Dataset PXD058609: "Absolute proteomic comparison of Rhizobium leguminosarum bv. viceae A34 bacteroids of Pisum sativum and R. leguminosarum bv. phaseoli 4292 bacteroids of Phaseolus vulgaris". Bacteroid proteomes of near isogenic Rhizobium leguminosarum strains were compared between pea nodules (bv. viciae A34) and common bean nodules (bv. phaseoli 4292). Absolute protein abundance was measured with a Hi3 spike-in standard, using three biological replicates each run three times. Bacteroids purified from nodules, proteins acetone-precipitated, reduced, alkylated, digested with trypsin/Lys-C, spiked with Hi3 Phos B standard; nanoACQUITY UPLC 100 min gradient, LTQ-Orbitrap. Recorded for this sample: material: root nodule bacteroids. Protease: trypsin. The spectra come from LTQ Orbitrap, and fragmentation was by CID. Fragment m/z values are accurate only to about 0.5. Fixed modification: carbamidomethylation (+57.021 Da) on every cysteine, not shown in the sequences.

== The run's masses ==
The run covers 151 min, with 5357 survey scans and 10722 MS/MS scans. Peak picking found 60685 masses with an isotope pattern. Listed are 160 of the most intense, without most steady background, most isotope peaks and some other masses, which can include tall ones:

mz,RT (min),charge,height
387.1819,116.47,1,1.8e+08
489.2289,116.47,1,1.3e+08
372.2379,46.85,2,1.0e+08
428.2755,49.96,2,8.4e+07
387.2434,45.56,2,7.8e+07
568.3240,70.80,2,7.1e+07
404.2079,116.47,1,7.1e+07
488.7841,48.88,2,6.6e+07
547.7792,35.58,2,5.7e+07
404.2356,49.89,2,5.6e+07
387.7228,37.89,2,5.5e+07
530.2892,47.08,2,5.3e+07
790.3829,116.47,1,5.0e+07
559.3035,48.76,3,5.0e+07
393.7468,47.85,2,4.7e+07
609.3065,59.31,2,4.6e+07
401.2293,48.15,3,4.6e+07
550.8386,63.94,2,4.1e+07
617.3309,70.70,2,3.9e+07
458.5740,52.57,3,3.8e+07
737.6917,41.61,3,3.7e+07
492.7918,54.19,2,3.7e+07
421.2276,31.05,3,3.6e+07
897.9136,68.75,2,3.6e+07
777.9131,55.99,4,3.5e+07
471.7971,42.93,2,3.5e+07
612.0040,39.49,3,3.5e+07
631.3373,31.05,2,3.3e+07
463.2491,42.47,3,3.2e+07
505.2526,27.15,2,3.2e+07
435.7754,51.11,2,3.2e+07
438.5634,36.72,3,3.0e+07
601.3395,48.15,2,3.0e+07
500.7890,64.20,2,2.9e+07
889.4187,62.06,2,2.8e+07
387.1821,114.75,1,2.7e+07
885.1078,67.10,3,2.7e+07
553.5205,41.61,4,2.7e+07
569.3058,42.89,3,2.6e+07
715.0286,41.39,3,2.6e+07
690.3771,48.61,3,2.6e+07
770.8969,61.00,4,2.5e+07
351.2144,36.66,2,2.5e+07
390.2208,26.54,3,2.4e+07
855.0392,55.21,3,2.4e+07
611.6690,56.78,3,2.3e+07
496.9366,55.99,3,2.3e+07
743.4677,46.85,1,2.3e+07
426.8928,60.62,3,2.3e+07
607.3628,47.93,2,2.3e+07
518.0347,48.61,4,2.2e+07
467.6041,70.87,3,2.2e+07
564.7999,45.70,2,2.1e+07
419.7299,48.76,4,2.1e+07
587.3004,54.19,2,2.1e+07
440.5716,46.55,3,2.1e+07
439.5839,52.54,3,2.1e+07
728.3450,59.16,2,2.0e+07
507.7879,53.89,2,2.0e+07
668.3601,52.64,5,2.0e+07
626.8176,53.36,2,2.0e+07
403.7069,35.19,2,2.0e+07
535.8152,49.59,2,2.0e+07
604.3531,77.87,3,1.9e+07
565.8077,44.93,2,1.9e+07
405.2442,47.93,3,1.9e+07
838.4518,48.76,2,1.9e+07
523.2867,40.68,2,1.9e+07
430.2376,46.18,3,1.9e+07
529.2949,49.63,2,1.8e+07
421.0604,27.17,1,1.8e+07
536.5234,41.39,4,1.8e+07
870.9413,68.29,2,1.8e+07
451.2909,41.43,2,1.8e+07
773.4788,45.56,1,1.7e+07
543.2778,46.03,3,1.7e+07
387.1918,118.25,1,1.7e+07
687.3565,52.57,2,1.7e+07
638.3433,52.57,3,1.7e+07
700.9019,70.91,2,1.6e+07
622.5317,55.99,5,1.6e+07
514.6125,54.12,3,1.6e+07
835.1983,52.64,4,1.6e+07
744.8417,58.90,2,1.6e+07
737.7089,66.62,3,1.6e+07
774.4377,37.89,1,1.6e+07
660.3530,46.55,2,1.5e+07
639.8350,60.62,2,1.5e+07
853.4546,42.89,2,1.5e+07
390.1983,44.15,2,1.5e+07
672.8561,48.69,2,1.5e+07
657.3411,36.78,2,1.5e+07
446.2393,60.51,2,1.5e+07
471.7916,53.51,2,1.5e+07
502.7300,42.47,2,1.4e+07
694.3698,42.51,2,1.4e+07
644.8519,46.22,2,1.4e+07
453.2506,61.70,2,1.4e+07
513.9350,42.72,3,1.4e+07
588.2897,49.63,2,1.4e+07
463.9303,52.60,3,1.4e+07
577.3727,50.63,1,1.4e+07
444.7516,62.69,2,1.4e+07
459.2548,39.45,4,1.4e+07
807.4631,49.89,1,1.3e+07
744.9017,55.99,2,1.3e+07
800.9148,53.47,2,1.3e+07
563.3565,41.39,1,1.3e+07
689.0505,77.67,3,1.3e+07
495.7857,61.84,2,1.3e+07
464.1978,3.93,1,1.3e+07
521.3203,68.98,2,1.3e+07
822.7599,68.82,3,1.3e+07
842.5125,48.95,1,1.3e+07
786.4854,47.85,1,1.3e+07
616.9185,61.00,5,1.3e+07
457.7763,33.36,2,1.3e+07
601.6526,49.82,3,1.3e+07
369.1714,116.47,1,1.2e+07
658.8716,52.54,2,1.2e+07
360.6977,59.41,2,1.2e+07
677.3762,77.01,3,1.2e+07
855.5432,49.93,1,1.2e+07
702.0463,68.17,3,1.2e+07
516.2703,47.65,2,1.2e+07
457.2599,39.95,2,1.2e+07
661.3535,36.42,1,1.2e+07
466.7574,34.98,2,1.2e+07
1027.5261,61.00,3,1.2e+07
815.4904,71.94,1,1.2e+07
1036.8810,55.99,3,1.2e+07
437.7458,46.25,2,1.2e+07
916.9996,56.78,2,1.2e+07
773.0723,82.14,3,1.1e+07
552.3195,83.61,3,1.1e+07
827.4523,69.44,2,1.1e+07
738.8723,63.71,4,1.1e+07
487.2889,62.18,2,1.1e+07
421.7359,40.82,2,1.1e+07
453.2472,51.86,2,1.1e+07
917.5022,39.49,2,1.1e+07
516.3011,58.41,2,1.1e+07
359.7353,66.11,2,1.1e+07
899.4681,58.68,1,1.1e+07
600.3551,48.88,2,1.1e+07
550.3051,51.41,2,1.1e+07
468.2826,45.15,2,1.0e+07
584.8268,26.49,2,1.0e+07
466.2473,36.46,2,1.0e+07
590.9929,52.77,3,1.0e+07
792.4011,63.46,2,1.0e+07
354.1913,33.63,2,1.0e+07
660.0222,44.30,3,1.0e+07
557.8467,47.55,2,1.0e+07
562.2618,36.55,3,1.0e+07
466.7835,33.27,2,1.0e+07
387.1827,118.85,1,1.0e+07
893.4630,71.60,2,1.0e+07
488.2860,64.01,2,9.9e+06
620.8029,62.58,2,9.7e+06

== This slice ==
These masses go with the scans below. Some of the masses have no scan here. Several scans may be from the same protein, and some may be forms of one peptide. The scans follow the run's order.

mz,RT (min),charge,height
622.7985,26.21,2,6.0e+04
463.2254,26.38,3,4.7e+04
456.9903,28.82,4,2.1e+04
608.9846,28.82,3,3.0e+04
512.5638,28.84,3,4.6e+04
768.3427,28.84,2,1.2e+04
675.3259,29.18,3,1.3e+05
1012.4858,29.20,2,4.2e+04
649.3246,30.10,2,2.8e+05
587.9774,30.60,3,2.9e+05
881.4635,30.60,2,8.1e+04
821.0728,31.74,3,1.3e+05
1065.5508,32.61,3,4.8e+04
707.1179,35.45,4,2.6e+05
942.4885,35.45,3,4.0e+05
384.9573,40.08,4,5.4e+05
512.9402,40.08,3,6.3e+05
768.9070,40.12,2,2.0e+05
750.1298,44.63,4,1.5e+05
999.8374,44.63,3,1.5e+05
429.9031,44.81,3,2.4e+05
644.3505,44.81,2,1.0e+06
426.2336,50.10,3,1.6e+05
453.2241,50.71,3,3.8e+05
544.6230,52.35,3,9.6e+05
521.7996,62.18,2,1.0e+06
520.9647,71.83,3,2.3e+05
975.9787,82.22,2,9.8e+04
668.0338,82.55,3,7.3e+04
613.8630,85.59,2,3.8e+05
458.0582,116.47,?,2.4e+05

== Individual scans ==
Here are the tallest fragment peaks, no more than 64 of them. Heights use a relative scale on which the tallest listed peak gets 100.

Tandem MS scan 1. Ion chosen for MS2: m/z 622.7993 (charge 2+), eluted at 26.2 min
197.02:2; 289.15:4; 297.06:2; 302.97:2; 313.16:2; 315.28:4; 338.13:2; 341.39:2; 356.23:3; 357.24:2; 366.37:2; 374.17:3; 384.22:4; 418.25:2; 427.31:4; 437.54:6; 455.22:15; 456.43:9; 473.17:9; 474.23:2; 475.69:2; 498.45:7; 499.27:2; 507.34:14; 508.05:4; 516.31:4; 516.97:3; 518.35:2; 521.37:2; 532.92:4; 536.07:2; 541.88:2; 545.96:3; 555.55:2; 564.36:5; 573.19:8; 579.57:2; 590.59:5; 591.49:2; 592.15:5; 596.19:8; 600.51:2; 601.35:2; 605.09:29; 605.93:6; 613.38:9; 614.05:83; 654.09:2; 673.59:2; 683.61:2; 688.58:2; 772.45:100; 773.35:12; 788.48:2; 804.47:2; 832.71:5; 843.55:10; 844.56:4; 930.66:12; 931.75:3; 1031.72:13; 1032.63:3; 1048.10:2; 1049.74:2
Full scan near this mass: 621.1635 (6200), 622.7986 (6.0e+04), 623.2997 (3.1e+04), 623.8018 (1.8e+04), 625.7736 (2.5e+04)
Interpretation: VNTSAPEQENR
Conf.: 0.99
Close rivals: none close
Fragment annotation: 289.15 y_2, 315.28 b_3, 384.22 b_4-H2O, 418.25 y_3, 455.22 b_5-H2O, 473.17 b_5, 474.23 b_5 iso1, 507.34 y_9-H2O++, 516.31 y_9++, 573.19 y_10++, 614.05 precursor-H2O++, 772.45 y_6, 773.35 y_6 iso1, 843.55 y_7, 844.56 y_7 iso1, 930.66 y_8, 931.75 y_8 iso1, 1031.72 y_9, 1032.63 y_9 iso1

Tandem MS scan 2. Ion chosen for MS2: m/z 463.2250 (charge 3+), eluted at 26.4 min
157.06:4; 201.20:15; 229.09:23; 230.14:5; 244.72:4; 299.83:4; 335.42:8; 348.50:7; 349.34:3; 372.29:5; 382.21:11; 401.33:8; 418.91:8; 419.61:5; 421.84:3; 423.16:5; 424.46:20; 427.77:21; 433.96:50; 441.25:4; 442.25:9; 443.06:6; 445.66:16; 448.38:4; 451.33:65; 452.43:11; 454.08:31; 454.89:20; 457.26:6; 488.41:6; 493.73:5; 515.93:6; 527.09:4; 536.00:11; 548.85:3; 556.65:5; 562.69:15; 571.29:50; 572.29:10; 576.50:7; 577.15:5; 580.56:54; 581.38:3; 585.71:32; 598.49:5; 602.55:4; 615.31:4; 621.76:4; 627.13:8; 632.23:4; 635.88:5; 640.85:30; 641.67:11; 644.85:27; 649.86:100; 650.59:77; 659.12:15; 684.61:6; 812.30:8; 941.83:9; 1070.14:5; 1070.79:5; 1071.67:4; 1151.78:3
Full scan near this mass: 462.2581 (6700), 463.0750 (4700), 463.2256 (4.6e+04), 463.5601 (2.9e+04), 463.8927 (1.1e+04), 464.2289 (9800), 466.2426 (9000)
Interpretation: unassigned

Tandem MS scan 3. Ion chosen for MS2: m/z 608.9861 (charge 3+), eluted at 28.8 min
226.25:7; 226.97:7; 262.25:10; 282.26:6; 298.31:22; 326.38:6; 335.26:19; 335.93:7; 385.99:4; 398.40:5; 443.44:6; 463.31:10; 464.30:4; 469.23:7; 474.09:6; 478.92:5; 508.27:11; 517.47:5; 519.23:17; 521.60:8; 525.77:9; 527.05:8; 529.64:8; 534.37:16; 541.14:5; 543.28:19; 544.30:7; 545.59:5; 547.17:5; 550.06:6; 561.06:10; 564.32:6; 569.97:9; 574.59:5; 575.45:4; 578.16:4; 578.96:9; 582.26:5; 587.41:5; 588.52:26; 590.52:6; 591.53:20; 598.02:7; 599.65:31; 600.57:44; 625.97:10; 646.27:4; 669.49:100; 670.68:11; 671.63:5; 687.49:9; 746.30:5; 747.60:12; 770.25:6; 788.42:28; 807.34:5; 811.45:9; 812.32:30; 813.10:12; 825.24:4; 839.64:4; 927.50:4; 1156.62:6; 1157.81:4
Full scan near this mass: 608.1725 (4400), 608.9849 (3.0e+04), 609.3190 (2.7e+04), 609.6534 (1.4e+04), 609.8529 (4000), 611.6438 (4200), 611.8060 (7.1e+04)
Interpretation: TTEDKAAAPEAAPAEKPK
Conf.: 0.99
Close rivals: none close
Fragment annotation: 226.25 y_2-H2O, 335.26 y_6++, 443.44 b_9++, 519.23 y_10++, 534.37 b_11-H2O++, 543.28 b_11++, 578.96 b_12++, 590.52 y_12++, 625.97 y_13++, 646.27 b_6, 669.49 y_6, 670.68 y_6 iso1, 747.60 y_15++, 788.42 b_8, 811.45 y_8, 812.32 y_16++, 1156.62 b_12, 1157.81 b_12 iso1

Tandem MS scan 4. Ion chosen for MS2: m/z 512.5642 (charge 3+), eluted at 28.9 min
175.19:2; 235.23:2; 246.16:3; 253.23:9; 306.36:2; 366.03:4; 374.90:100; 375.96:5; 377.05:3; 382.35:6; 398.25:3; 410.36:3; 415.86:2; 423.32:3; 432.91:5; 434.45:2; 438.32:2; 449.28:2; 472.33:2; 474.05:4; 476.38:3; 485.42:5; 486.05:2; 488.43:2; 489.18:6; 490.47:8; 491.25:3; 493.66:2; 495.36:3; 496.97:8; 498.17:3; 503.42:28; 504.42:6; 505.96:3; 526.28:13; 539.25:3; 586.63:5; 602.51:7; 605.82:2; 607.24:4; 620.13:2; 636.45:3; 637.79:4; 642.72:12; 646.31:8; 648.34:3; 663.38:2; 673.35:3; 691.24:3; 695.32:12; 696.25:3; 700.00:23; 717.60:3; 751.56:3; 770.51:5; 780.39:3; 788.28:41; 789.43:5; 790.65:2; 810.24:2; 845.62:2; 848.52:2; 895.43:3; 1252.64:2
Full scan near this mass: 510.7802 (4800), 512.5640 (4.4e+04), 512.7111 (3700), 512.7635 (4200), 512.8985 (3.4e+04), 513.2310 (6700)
Interpretation: HDASDFDTRTQDK
Conf.: 0.98
Close rivals: none close
Fragment annotation: 235.23 b_2-H2O, 253.23 b_2, 374.90 y_6++, 496.97 y_8-H2O++, 505.96 y_8++, 526.28 b_5, 642.72 y_11++, 673.35 b_6, 695.32 b_12++, 700.00 y_12++, 788.28 b_7, 789.43 b_7 iso1

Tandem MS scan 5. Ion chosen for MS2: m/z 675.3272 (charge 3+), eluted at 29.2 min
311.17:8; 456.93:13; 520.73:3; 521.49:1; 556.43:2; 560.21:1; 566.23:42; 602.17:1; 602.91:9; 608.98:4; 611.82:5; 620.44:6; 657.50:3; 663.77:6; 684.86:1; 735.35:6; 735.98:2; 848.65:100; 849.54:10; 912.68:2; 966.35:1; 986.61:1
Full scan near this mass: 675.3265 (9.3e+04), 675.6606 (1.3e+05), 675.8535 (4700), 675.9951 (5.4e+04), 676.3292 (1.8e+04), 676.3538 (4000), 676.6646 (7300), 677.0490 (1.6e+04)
Interpretation: EAQPETEQAQPEAKPEGGK
Conf.: 0.90
Close rivals: none close
Fragment annotation: 311.17 b_3-H2O, 456.93 y_9++, 520.73 y_10++, 556.43 y_11++, 566.23 y_16+++, 602.91 y_17-H2O+++, 608.98 y_17+++, 620.44 y_12++, 735.35 y_14++, 848.65 y_16++

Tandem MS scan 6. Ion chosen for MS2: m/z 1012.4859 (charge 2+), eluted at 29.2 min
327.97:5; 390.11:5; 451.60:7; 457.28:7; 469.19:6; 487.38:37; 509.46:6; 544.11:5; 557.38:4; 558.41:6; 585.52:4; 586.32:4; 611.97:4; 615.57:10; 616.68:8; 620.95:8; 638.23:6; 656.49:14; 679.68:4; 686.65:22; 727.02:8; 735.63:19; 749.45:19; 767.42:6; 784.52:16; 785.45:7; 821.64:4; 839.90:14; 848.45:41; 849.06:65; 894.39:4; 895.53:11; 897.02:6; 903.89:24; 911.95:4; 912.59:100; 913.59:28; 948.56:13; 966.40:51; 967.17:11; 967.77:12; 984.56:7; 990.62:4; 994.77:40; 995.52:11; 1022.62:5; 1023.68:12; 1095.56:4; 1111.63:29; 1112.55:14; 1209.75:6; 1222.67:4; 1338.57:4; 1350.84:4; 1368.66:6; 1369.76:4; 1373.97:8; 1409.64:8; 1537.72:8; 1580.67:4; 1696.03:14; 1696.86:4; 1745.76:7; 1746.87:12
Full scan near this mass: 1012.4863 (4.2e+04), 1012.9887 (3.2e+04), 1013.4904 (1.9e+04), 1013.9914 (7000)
Interpretation: EAQPETEQAQPEAKPEGGK
Conf.: 0.99
Close rivals: none close
Fragment annotation: 487.38 y_5, 615.57 y_6, 656.49 b_6, 686.65 y_7, 735.63 y_14++, 767.42 b_7-H2O, 848.45 y_16++, 895.53 b_8-H2O, 903.89 y_17-H2O++, 912.59 y_9, 966.40 b_9-H2O, 967.77 b_9-NH3, 984.56 b_9, 1022.62 y_10-H2O, 1023.68 y_10-NH3, 1095.56 b_10-NH3, 1111.63 y_11, 1209.75 b_11, 1222.67 y_12-NH3, 1338.57 b_12, 1350.84 y_13-H2O, 1368.66 y_13, 1369.76 y_13 iso1, 1409.64 b_13, 1537.72 b_14, 1696.03 y_16, 1696.86 y_16 iso1, 1746.87 b_16-NH3

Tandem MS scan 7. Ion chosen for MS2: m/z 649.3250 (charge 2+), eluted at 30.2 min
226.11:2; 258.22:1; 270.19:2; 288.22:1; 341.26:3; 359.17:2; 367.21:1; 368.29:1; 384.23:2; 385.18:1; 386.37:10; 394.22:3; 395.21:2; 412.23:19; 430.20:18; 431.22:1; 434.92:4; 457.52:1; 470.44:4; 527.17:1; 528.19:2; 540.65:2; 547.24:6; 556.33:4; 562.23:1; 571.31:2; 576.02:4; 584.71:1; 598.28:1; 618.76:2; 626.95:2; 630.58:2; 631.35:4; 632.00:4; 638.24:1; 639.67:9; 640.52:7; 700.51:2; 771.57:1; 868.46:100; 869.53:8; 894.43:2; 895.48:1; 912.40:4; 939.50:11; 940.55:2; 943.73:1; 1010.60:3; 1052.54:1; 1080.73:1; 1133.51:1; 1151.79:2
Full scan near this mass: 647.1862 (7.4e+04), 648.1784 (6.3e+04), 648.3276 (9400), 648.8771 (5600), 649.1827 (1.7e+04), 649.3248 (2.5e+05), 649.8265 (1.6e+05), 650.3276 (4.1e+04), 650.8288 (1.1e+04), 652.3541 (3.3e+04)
Interpretation: GETAAPAENAPAAK
Conf.: 0.99
Close rivals: none close
Fragment annotation: 341.26 b_4-H2O, 359.17 b_4, 386.37 y_4 or y_8++, 412.23 b_5-H2O, 430.20 b_5, 431.22 b_5 iso1, 434.92 y_9++, 470.44 y_10++, 556.33 y_12++, 571.31 y_6, 598.28 b_7, 868.46 y_9, 869.53 y_9 iso1, 894.43 b_10-H2O, 912.40 b_10, 939.50 y_10, 940.55 y_10 iso1, 1010.60 y_11

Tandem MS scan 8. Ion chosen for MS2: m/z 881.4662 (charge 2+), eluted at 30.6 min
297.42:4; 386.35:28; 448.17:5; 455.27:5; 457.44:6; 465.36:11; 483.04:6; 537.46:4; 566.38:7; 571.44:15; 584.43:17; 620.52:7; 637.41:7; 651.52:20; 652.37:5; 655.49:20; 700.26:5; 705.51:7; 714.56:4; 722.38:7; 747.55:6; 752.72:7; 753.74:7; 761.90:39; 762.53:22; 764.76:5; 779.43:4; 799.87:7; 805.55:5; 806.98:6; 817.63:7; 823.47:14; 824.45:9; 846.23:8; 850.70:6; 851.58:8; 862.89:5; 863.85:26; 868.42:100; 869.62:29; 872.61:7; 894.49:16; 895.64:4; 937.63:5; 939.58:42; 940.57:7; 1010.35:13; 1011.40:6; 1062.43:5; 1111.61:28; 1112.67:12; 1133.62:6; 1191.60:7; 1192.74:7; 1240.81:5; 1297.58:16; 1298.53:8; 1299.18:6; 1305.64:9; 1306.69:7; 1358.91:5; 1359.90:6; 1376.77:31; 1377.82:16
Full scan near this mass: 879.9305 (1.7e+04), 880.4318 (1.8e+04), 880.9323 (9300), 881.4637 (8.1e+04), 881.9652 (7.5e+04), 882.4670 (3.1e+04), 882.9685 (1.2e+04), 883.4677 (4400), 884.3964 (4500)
Compared with scan 7, the neutral mass is about 464.28 Da heavier. Recurring here: that scan's y_6, y_9, y_10 and y_11. Shifted by that mass: scan 7's b_4 to 823.47 (b_8 here), b_5 to 894.49 (b_9 here), b_7 to 1062.43 (b_11 here), b_10 to 1376.77 (b_14 here).
Interpretation: (-17.03)-QKPKGETAAPAENAPAAK
Conf.: 0.99
Close rivals: none close
Fragment annotation: 386.35 y_4, 457.44 y_5, 465.36 b_4, 571.44 y_6, 651.52 b_6, 652.37 b_6 iso1, 700.26 y_7, 761.90 y_16++, 805.55 b_8-H2O, 823.47 b_8, 824.45 b_8 iso1, 851.58 y_9-NH3, 868.42 y_9, 869.62 y_9 iso1, 872.61 precursor-H2O++, 894.49 b_9, 895.64 b_9 iso1, 939.58 y_10, 940.57 y_10 iso1, 1010.35 y_11, 1011.40 y_11 iso1, 1062.43 b_11, 1111.61 y_12, 1112.67 y_12 iso1, 1191.60 b_12, 1192.74 b_12 iso1, 1240.81 y_13, 1297.58 y_14, 1298.53 y_14 iso1, 1305.64 b_13, 1306.69 b_13 iso1, 1376.77 b_14, 1377.82 b_14 iso1

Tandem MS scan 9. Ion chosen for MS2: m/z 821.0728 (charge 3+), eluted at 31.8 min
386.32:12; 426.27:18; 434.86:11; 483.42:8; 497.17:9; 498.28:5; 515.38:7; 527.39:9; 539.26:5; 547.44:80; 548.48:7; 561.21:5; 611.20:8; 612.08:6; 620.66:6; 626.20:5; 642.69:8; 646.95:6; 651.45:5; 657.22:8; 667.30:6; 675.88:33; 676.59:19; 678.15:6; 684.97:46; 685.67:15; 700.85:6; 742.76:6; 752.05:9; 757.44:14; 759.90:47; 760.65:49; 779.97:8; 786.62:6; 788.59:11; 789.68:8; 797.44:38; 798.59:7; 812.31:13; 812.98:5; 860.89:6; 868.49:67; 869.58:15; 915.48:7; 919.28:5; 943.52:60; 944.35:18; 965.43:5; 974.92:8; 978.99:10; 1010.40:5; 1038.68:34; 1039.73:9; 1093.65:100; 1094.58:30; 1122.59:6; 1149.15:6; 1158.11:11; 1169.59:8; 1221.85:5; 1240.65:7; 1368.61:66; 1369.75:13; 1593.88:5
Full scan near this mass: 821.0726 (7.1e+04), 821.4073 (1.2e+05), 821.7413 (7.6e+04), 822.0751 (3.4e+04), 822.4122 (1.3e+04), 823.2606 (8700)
Interpretation: KQETQQAEPEAQPQPEQQPAAK
Conf.: 0.99
Close rivals: none close
Fragment annotation: 386.32 y_4, 434.86 y_8++, 547.44 y_10++, 611.20 y_11++, 646.95 y_12++, 675.88 b_12-H2O++, 684.97 b_12++, 759.90 y_14++, 788.59 b_14-H2O++, 797.44 b_14++, 868.49 y_8, 869.58 y_8 iso1, 943.52 b_8, 944.35 b_8 iso1, 974.92 b_17++, 978.99 y_18-H2O++, 1038.68 y_19++ or b_18++, 1093.65 y_10, 1094.58 y_10 iso1, 1122.59 b_20++, 1149.15 b_21-H2O++, 1158.11 b_21++ or y_21-H2O++, 1169.59 b_10, 1240.65 b_11, 1368.61 b_12, 1369.75 b_12 iso1, 1593.88 b_14

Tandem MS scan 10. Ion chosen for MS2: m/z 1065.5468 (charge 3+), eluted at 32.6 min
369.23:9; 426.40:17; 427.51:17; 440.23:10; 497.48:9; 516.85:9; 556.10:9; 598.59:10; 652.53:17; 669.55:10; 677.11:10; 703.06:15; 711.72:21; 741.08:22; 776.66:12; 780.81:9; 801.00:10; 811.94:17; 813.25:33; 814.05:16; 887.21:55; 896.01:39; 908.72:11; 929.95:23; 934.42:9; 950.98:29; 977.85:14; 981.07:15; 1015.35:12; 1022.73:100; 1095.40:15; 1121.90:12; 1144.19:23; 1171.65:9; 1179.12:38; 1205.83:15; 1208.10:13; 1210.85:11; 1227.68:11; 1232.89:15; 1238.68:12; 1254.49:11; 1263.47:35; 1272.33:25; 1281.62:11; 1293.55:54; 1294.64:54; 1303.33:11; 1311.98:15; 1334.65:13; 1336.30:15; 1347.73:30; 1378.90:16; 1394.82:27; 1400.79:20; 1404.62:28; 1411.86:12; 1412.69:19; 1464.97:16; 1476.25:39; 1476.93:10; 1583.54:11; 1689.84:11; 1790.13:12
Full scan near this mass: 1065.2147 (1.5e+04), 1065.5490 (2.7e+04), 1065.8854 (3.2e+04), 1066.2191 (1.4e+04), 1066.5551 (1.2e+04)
Interpretation: KHKEQGEAPAEQAPAAEKPAQQ(+0.98)EAPAEKPK
Conf.: 0.45
Close rivals: KHKEQGEAPAEQAPAAEKPAQ(+0.98)QEAPAEKPK, probability 0.40; anything else, probability 0.15
Fragment annotation under the best match: 669.55 y_6, 703.06 b_13++, 811.94 y_15++, 813.25 b_16-H2O++ or b_23-H2O+++, 887.21 b_17++, 896.01 y_17++, 950.98 b_18++, 1095.40 y_21++, 1144.19 y_22++, 1179.12 y_23++, 1263.47 b_24++, 1294.64 y_12, 1303.33 b_25-H2O++, 1311.98 b_25++, 1347.73 b_26++, 1404.62 b_13, 1476.25 b_28++

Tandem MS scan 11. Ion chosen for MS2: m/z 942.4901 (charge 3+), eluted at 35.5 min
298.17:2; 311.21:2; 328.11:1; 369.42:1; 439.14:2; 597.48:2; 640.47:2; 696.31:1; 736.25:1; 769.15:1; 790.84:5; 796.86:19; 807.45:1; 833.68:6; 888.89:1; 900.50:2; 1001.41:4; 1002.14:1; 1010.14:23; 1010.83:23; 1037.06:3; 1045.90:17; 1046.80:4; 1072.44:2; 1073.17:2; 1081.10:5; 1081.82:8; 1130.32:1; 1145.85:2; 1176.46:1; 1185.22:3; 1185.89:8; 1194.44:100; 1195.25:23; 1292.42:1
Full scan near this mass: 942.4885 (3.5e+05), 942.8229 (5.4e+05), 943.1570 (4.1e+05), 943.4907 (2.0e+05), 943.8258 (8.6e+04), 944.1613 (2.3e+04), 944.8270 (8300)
Interpretation: (-17.03)-QQAQPEAAPQQEEQPVTQEKPKKPK
Conf.: 0.90
Close rivals: none close
Fragment annotation: 311.21 b_3, 640.47 y_11++, 796.86 y_21+++, 807.45 b_8, 833.68 y_14++, 1010.14 y_17++, 1045.90 y_18++, 1081.10 y_19++, 1145.85 y_20++, 1185.22 y_21-H2O++, 1194.44 y_21++

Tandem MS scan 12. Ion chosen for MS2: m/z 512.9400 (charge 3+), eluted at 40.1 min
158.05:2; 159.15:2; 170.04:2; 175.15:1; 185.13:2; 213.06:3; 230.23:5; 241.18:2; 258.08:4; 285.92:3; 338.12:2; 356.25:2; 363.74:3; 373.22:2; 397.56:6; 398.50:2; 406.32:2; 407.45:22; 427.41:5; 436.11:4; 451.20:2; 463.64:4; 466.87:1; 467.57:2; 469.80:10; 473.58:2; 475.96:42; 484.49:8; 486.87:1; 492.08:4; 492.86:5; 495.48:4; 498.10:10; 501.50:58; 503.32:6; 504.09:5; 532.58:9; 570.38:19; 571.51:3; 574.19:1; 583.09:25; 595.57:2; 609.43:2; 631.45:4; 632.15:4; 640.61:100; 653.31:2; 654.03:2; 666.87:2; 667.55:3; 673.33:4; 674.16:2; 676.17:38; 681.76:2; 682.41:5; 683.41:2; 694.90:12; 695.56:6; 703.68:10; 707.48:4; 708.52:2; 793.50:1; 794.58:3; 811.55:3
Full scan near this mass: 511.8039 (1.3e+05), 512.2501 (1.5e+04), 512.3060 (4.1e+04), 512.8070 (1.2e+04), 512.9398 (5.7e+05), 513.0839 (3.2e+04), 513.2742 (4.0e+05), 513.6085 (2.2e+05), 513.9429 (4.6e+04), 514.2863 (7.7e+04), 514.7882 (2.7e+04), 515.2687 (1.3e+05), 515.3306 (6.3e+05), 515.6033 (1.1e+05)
Interpretation: WADTIHSRPAVQR
Conf.: 0.99
Close rivals: none close
Fragment annotation: 258.08 b_2, 363.74 y_6++, 373.22 b_3, 407.45 y_7++, 475.96 y_8++, 484.49 b_8++, 532.58 y_9++ or b_9++, 570.38 y_5, 571.51 y_5 iso1, 583.09 y_10++, 640.61 y_11++, 676.17 y_12++, 811.55 b_7

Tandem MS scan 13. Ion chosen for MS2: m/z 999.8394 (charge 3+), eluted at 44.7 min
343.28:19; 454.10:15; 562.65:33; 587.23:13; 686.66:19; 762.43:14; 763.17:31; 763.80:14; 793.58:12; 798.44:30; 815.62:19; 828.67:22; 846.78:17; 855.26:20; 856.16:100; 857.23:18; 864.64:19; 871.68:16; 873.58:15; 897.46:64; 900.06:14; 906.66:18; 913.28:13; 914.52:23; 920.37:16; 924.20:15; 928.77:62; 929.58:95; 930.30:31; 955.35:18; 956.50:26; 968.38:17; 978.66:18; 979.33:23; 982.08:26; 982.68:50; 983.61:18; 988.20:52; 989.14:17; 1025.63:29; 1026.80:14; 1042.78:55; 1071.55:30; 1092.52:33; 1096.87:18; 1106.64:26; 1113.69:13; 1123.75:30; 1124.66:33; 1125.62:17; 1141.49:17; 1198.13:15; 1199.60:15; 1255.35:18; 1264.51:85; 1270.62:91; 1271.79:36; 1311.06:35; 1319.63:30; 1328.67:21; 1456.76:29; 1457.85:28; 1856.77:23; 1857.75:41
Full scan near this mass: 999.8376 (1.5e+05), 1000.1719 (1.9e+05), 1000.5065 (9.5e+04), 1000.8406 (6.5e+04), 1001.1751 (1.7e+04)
Interpretation: QRADSQEVKVPTSDADAQAATGGQATAPVK
Conf.: 0.90
Close rivals: none close
Fragment annotation: 343.28 y_3, 454.10 b_4-NH3, 762.43 b_23+++ or b_14-H2O++, 815.62 b_7, 828.67 y_9 or b_25+++, 864.64 b_16++, 871.68 y_19-H2O++, 897.46 b_8-NH3, 900.06 b_17++, 914.52 b_8, 928.77 y_20++, 929.58 y_10, 978.66 y_21++, 1042.78 y_22++, 1071.55 y_12, 1092.52 y_23++, 1124.66 b_10-NH3, 1125.62 b_10-NH3 iso1, 1141.49 b_10, 1199.60 y_13, 1255.35 y_26-H2O++, 1264.51 y_26++, 1270.62 y_14, 1271.79 y_14 iso1, 1456.76 y_16, 1457.85 y_16 iso1, 1856.77 y_20

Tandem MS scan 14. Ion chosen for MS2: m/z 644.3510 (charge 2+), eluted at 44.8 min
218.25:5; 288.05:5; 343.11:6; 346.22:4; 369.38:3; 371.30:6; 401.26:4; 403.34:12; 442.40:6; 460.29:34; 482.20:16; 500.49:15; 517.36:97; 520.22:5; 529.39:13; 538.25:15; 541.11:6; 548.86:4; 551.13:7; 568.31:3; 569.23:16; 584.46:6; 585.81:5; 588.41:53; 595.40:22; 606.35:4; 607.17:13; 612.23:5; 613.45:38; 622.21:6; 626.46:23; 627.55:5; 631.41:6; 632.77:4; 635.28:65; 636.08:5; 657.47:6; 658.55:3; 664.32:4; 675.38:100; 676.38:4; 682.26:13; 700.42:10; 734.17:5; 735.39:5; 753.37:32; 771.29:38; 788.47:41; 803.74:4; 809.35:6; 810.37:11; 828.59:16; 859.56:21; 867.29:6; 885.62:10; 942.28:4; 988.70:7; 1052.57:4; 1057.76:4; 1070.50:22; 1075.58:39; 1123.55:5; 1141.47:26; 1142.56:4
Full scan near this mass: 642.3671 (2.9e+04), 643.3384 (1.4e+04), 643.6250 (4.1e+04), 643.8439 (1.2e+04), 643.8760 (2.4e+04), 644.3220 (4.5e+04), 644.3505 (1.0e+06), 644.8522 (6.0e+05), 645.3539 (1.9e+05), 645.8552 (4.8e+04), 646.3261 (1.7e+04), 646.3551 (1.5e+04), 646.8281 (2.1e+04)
Interpretation: VLSEALSAGGGQAK
Conf.: 0.99
Close rivals: none close
Fragment annotation: 218.25 y_2, 346.22 y_3, 401.26 a_4, 403.34 y_4, 442.40 y_5-H2O, 460.29 y_5, 482.20 b_5-H2O, 517.36 y_6, 529.39 y_12-H2O++, 538.25 y_12++, 588.41 y_7, 595.40 b_6-H2O, 613.45 b_6, 635.28 precursor-H2O++, 657.47 y_8-H2O, 675.38 y_8, 676.38 y_8 iso1, 700.42 b_7, 788.47 y_9, 828.59 b_9, 859.56 y_10, 885.62 b_10, 988.70 y_11, 1052.57 b_12-H2O, 1070.50 b_12, 1075.58 y_12, 1123.55 b_13-H2O

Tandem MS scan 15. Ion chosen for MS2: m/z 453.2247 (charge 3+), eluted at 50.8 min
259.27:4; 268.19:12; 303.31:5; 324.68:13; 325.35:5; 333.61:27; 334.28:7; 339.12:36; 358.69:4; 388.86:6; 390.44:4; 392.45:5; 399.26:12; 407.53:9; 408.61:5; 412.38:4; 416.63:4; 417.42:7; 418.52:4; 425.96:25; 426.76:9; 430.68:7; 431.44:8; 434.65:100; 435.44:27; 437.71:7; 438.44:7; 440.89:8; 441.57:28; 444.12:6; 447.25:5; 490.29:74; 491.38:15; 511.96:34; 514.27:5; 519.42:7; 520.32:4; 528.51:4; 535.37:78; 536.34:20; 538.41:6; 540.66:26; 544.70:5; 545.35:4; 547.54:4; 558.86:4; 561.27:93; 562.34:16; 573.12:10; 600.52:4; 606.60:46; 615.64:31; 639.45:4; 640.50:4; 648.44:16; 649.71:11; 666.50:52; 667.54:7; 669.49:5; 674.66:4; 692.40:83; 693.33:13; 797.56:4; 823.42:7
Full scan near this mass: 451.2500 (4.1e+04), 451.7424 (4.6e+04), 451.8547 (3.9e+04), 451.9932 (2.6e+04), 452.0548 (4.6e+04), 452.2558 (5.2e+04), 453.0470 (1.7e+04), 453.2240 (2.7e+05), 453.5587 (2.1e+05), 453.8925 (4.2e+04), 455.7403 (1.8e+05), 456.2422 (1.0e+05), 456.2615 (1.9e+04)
Interpretation: RAFDAMMTMRK
Conf.: 0.99
Close rivals: none close
Fragment annotation: 268.19 y_4++, 303.31 y_2, 324.68 y_5-H2O++, 333.61 y_5++, 399.26 y_6++, 412.38 b_7++, 425.96 y_7-H2O++, 434.65 y_7++, 490.29 b_4, 491.38 b_4 iso1, 535.37 y_4, 536.34 y_4 iso1, 561.27 b_5, 562.34 b_5 iso1, 606.60 b_10++, 648.44 y_5-H2O, 666.50 y_5, 667.54 y_5 iso1, 692.40 b_6, 693.33 b_6 iso1, 797.56 y_6, 823.42 b_7

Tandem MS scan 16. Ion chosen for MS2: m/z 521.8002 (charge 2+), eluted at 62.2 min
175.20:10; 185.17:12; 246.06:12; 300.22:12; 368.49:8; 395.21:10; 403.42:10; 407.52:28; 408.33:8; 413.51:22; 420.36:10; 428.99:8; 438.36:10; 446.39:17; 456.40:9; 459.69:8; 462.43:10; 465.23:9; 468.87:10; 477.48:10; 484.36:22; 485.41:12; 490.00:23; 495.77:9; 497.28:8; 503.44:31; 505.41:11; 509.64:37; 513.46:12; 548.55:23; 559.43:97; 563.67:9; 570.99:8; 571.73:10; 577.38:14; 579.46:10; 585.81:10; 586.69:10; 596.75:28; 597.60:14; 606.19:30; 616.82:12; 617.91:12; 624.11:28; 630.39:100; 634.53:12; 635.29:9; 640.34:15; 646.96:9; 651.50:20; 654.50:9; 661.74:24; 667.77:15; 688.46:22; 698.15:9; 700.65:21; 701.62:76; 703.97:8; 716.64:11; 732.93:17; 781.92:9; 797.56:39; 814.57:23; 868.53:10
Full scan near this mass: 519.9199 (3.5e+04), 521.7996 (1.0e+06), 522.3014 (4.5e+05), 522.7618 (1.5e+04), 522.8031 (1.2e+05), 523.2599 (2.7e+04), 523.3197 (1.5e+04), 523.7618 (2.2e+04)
Interpretation: IDIAAIEAAR
Conf.: 0.99
Close rivals: none close
Fragment annotation: 175.20 y_1, 446.39 y_4, 484.36 b_5, 559.43 y_5, 579.46 b_6-H2O, 630.39 y_6, 701.62 y_7, 797.56 b_8, 814.57 y_8, 868.53 b_9

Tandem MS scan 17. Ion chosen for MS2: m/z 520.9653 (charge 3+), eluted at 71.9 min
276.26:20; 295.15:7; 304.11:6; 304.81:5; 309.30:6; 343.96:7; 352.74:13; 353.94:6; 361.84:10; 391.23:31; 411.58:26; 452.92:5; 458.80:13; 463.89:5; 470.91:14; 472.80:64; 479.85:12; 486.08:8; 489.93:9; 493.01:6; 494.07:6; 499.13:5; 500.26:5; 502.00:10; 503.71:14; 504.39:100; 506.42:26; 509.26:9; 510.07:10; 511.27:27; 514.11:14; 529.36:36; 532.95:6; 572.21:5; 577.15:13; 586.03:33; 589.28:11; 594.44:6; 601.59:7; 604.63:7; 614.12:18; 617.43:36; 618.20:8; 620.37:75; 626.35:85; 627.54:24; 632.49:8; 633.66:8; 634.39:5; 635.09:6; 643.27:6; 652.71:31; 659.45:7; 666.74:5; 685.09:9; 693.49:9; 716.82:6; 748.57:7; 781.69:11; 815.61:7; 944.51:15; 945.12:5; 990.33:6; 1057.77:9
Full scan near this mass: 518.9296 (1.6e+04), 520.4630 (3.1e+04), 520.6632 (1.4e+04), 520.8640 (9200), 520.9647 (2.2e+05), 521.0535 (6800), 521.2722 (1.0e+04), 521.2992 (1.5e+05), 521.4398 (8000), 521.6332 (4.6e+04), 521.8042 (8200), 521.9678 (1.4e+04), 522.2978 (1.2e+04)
Interpretation: LRVPLSDYIIDTR
Conf.: 0.99
Close rivals: none close
Fragment annotation: 276.26 y_2, 309.30 y_5++, 391.23 y_3, 472.80 b_8++, 504.39 y_4, 529.36 b_9++, 577.15 b_10-H2O++, 586.03 b_10++, 617.43 y_5, 634.39 b_11-H2O++, 685.09 b_12-H2O++, 944.51 b_8, 1057.77 b_9

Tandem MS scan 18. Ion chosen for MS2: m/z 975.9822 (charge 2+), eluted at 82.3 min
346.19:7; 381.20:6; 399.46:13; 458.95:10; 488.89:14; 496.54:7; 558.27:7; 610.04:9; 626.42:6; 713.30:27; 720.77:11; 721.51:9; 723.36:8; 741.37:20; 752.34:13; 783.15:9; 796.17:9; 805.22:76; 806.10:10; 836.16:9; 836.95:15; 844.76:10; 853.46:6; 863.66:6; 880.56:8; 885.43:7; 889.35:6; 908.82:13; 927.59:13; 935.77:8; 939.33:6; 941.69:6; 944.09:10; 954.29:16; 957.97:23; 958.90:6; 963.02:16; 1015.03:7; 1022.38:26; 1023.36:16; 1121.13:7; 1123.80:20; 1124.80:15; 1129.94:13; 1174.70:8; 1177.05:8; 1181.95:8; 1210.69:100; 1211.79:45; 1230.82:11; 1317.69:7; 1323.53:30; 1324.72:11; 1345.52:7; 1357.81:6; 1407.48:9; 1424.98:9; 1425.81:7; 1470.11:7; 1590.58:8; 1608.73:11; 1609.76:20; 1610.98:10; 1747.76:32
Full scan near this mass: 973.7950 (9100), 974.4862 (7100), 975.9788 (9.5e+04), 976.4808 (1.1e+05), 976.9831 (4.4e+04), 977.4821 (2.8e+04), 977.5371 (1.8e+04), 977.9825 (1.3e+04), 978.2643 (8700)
Interpretation: AGVDPSTISTWDDFIAAGK
Conf.: 0.99
Close rivals: none close
Fragment annotation: 346.19 y_4, 713.30 a_8 or y_13++, 721.51 y_7, 723.36 b_8-H2O, 741.37 b_8, 805.22 y_15++, 836.16 y_8, 853.46 y_16-H2O++, 1022.38 y_9, 1023.36 y_9 iso1, 1210.69 y_11, 1211.79 y_11 iso1, 1317.69 a_13, 1323.53 y_12, 1324.72 y_12 iso1, 1345.52 b_13, 1590.58 y_15-H2O, 1608.73 y_15, 1747.76 b_17

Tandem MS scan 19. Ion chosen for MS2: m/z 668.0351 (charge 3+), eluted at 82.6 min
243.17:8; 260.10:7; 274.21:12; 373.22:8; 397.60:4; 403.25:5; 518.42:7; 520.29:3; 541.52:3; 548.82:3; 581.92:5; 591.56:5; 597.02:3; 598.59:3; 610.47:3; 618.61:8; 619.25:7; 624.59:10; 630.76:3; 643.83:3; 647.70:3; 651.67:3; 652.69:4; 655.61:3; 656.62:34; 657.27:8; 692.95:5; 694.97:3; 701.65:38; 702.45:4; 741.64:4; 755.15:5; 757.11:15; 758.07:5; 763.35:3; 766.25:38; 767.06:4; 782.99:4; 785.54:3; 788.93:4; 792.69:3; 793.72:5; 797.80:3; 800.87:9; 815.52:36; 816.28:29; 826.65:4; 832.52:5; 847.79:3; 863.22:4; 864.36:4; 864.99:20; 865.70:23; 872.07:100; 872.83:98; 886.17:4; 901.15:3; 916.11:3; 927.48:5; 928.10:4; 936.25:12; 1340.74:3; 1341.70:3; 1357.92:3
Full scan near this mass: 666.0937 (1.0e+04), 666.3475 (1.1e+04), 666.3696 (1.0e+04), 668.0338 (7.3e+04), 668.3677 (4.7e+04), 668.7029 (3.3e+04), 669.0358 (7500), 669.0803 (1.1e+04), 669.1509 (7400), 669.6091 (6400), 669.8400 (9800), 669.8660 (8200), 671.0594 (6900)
Interpretation: MQLVEPLRELFKDEVR
Conf.: 0.99
Close rivals: none close
Fragment annotation: 243.17 b_2-NH3, 260.10 b_2, 274.21 y_2, 373.22 b_3, 403.25 y_3, 548.82 b_9++, 624.59 y_15+++, 701.65 y_11++, 757.11 y_12-H2O++, 766.25 y_12++, 800.87 b_13++, 815.52 y_13++, 864.99 b_14++, 872.07 y_14++, 936.25 y_15++

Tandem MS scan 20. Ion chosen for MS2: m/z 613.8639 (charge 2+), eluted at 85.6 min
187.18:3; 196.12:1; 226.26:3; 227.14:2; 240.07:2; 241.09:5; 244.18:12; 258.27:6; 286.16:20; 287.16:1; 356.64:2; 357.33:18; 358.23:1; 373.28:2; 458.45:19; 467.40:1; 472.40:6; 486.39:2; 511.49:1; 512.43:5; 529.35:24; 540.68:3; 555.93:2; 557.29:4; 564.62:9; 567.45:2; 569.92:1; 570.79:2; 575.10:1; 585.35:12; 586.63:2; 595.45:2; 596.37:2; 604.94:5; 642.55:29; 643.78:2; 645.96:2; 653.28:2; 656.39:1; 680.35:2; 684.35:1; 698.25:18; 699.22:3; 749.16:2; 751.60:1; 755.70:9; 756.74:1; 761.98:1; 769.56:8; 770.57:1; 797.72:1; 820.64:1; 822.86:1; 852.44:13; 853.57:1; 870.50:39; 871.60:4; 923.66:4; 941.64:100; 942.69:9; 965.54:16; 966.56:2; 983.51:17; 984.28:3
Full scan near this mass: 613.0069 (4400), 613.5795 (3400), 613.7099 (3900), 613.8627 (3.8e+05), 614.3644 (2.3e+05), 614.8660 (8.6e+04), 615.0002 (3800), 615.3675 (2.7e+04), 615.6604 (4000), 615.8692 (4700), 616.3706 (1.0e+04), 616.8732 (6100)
Interpretation: VWADILATLPK
Conf.: 0.99
Close rivals: none close
Fragment annotation: 226.26 y_2-H2O, 244.18 y_2, 258.27 a_2, 286.16 b_2, 357.33 y_3 or b_3, 458.45 y_4, 472.40 b_4, 512.43 y_5-NH3, 529.35 y_5, 557.29 a_5, 564.62 y_10++, 585.35 b_5, 604.94 precursor-H2O++, 642.55 y_6, 698.25 b_6, 699.22 b_6 iso1, 755.70 y_7, 756.74 y_7 iso1, 769.56 b_7, 770.57 b_7 iso1, 852.44 b_8-H2O or y_8-H2O, 870.50 y_8 or b_8, 923.66 y_9-H2O, 941.64 y_9, 942.69 y_9 iso1, 965.54 b_9-H2O, 966.56 b_9-H2O iso1, 983.51 b_9

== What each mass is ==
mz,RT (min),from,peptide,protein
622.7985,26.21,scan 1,VNTSAPEQENR,OmpA family protein (A0A444I6P7)
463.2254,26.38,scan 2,not assigned,-
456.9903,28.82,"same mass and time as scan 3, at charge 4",TTEDKAAAPEAAPAEKPK,OmpA family protein (A0A444I6P7)
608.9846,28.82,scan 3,TTEDKAAAPEAAPAEKPK,OmpA family protein (A0A444I6P7)
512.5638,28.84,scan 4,HDASDFDTRTQDK,Glutathione-dependent disulfide-bond oxidoreductase (A0A179BPA5)
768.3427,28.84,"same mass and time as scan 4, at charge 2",HDASDFDTRTQDK,Glutathione-dependent disulfide-bond oxidoreductase (A0A179BPA5)
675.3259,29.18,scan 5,EAQPETEQAQPEAKPEGGK,OmpA family protein (A0A444I6P7)
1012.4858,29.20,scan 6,EAQPETEQAQPEAKPEGGK,OmpA family protein (A0A444I6P7)
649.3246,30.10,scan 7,GETAAPAENAPAAK,OmpA family protein (A0A444I6P7)
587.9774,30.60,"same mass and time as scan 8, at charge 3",(-17.03)-QKPKGETAAPAENAPAAK,OmpA family protein (A0A444I6P7)
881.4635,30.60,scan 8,(-17.03)-QKPKGETAAPAENAPAAK,OmpA family protein (A0A444I6P7)
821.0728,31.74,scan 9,KQETQQAEPEAQPQPEQQPAAK,OmpA family protein (A0A444I6P7)
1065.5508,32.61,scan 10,KHKEQGEAPAEQAPAAEKPAQQ(+0.98)EAPAEKPK (only a guess),"OmpA family protein (A0A444I6P7), if the peptide is right"
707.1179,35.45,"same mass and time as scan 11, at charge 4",(-17.03)-QQAQPEAAPQQEEQPVTQEKPKKPK,OmpA family protein (A0A444I6P7)
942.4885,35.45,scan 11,(-17.03)-QQAQPEAAPQQEEQPVTQEKPKKPK,OmpA family protein (A0A444I6P7)
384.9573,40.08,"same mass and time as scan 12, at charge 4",WADTIHSRPAVQR,Glutathione-dependent disulfide-bond oxidoreductase (A0A179BPA5)
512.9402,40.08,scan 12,WADTIHSRPAVQR,Glutathione-dependent disulfide-bond oxidoreductase (A0A179BPA5)
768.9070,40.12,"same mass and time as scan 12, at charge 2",WADTIHSRPAVQR,Glutathione-dependent disulfide-bond oxidoreductase (A0A179BPA5)
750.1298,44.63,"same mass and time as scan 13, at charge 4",QRADSQEVKVPTSDADAQAATGGQATAPVK,OmpA family protein (A0A444I6P7)
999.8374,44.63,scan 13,QRADSQEVKVPTSDADAQAATGGQATAPVK,OmpA family protein (A0A444I6P7)
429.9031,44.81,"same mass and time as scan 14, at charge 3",VLSEALSAGGGQAK,PhnB-like domain-containing protein (A0A2K9Z4S8)
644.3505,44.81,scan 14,VLSEALSAGGGQAK,PhnB-like domain-containing protein (A0A2K9Z4S8)
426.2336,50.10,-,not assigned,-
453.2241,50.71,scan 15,RAFDAMMTMRK,PhnB-like domain-containing protein (A0A2K9Z4S8)
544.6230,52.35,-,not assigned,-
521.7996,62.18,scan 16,IDIAAIEAAR,PhnB-like domain-containing protein (A0A2K9Z4S8)
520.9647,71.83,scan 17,LRVPLSDYIIDTR,OmpA family protein (A0A444I6P7)
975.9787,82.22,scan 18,AGVDPSTISTWDDFIAAGK,ABC transporter substrate-binding protein (A0A4Q1UER5)
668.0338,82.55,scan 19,MQLVEPLRELFKDEVR,guaA
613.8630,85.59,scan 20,VWADILATLPK,ABC transporter substrate-binding protein (A0A4Q1UER5)
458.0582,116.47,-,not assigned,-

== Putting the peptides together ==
- Scans 1, 3, 5, 6, 7, 8, 9, 11, 13 and 17: 9 peptides of OmpA family protein (GUK36_04320, A0A444I6P7). These scans cover residues 134-199, 252-287, 388-417, 551-563 and 698-708 of its 726 residues. Scan 10 may belong here too.
- Scans 4 and 12: 2 peptides of Glutathione-dependent disulfide-bond oxidoreductase (A4U53_25040, A0A179BPA5). These scans cover residues 243-255 and 274-286 of its 291 residues.
- Scans 14, 15 and 16: 3 peptides of PhnB-like domain-containing protein (CUJ84_Chr002842, A0A2K9Z4S8). These scans cover residues 121-155 of its 157 residues.
- Scans 18 and 20: 2 peptides of ABC transporter substrate-binding protein (B5P46_00675, A0A4Q1UER5). These scans cover residues 154-172 and 361-371 of its 424 residues.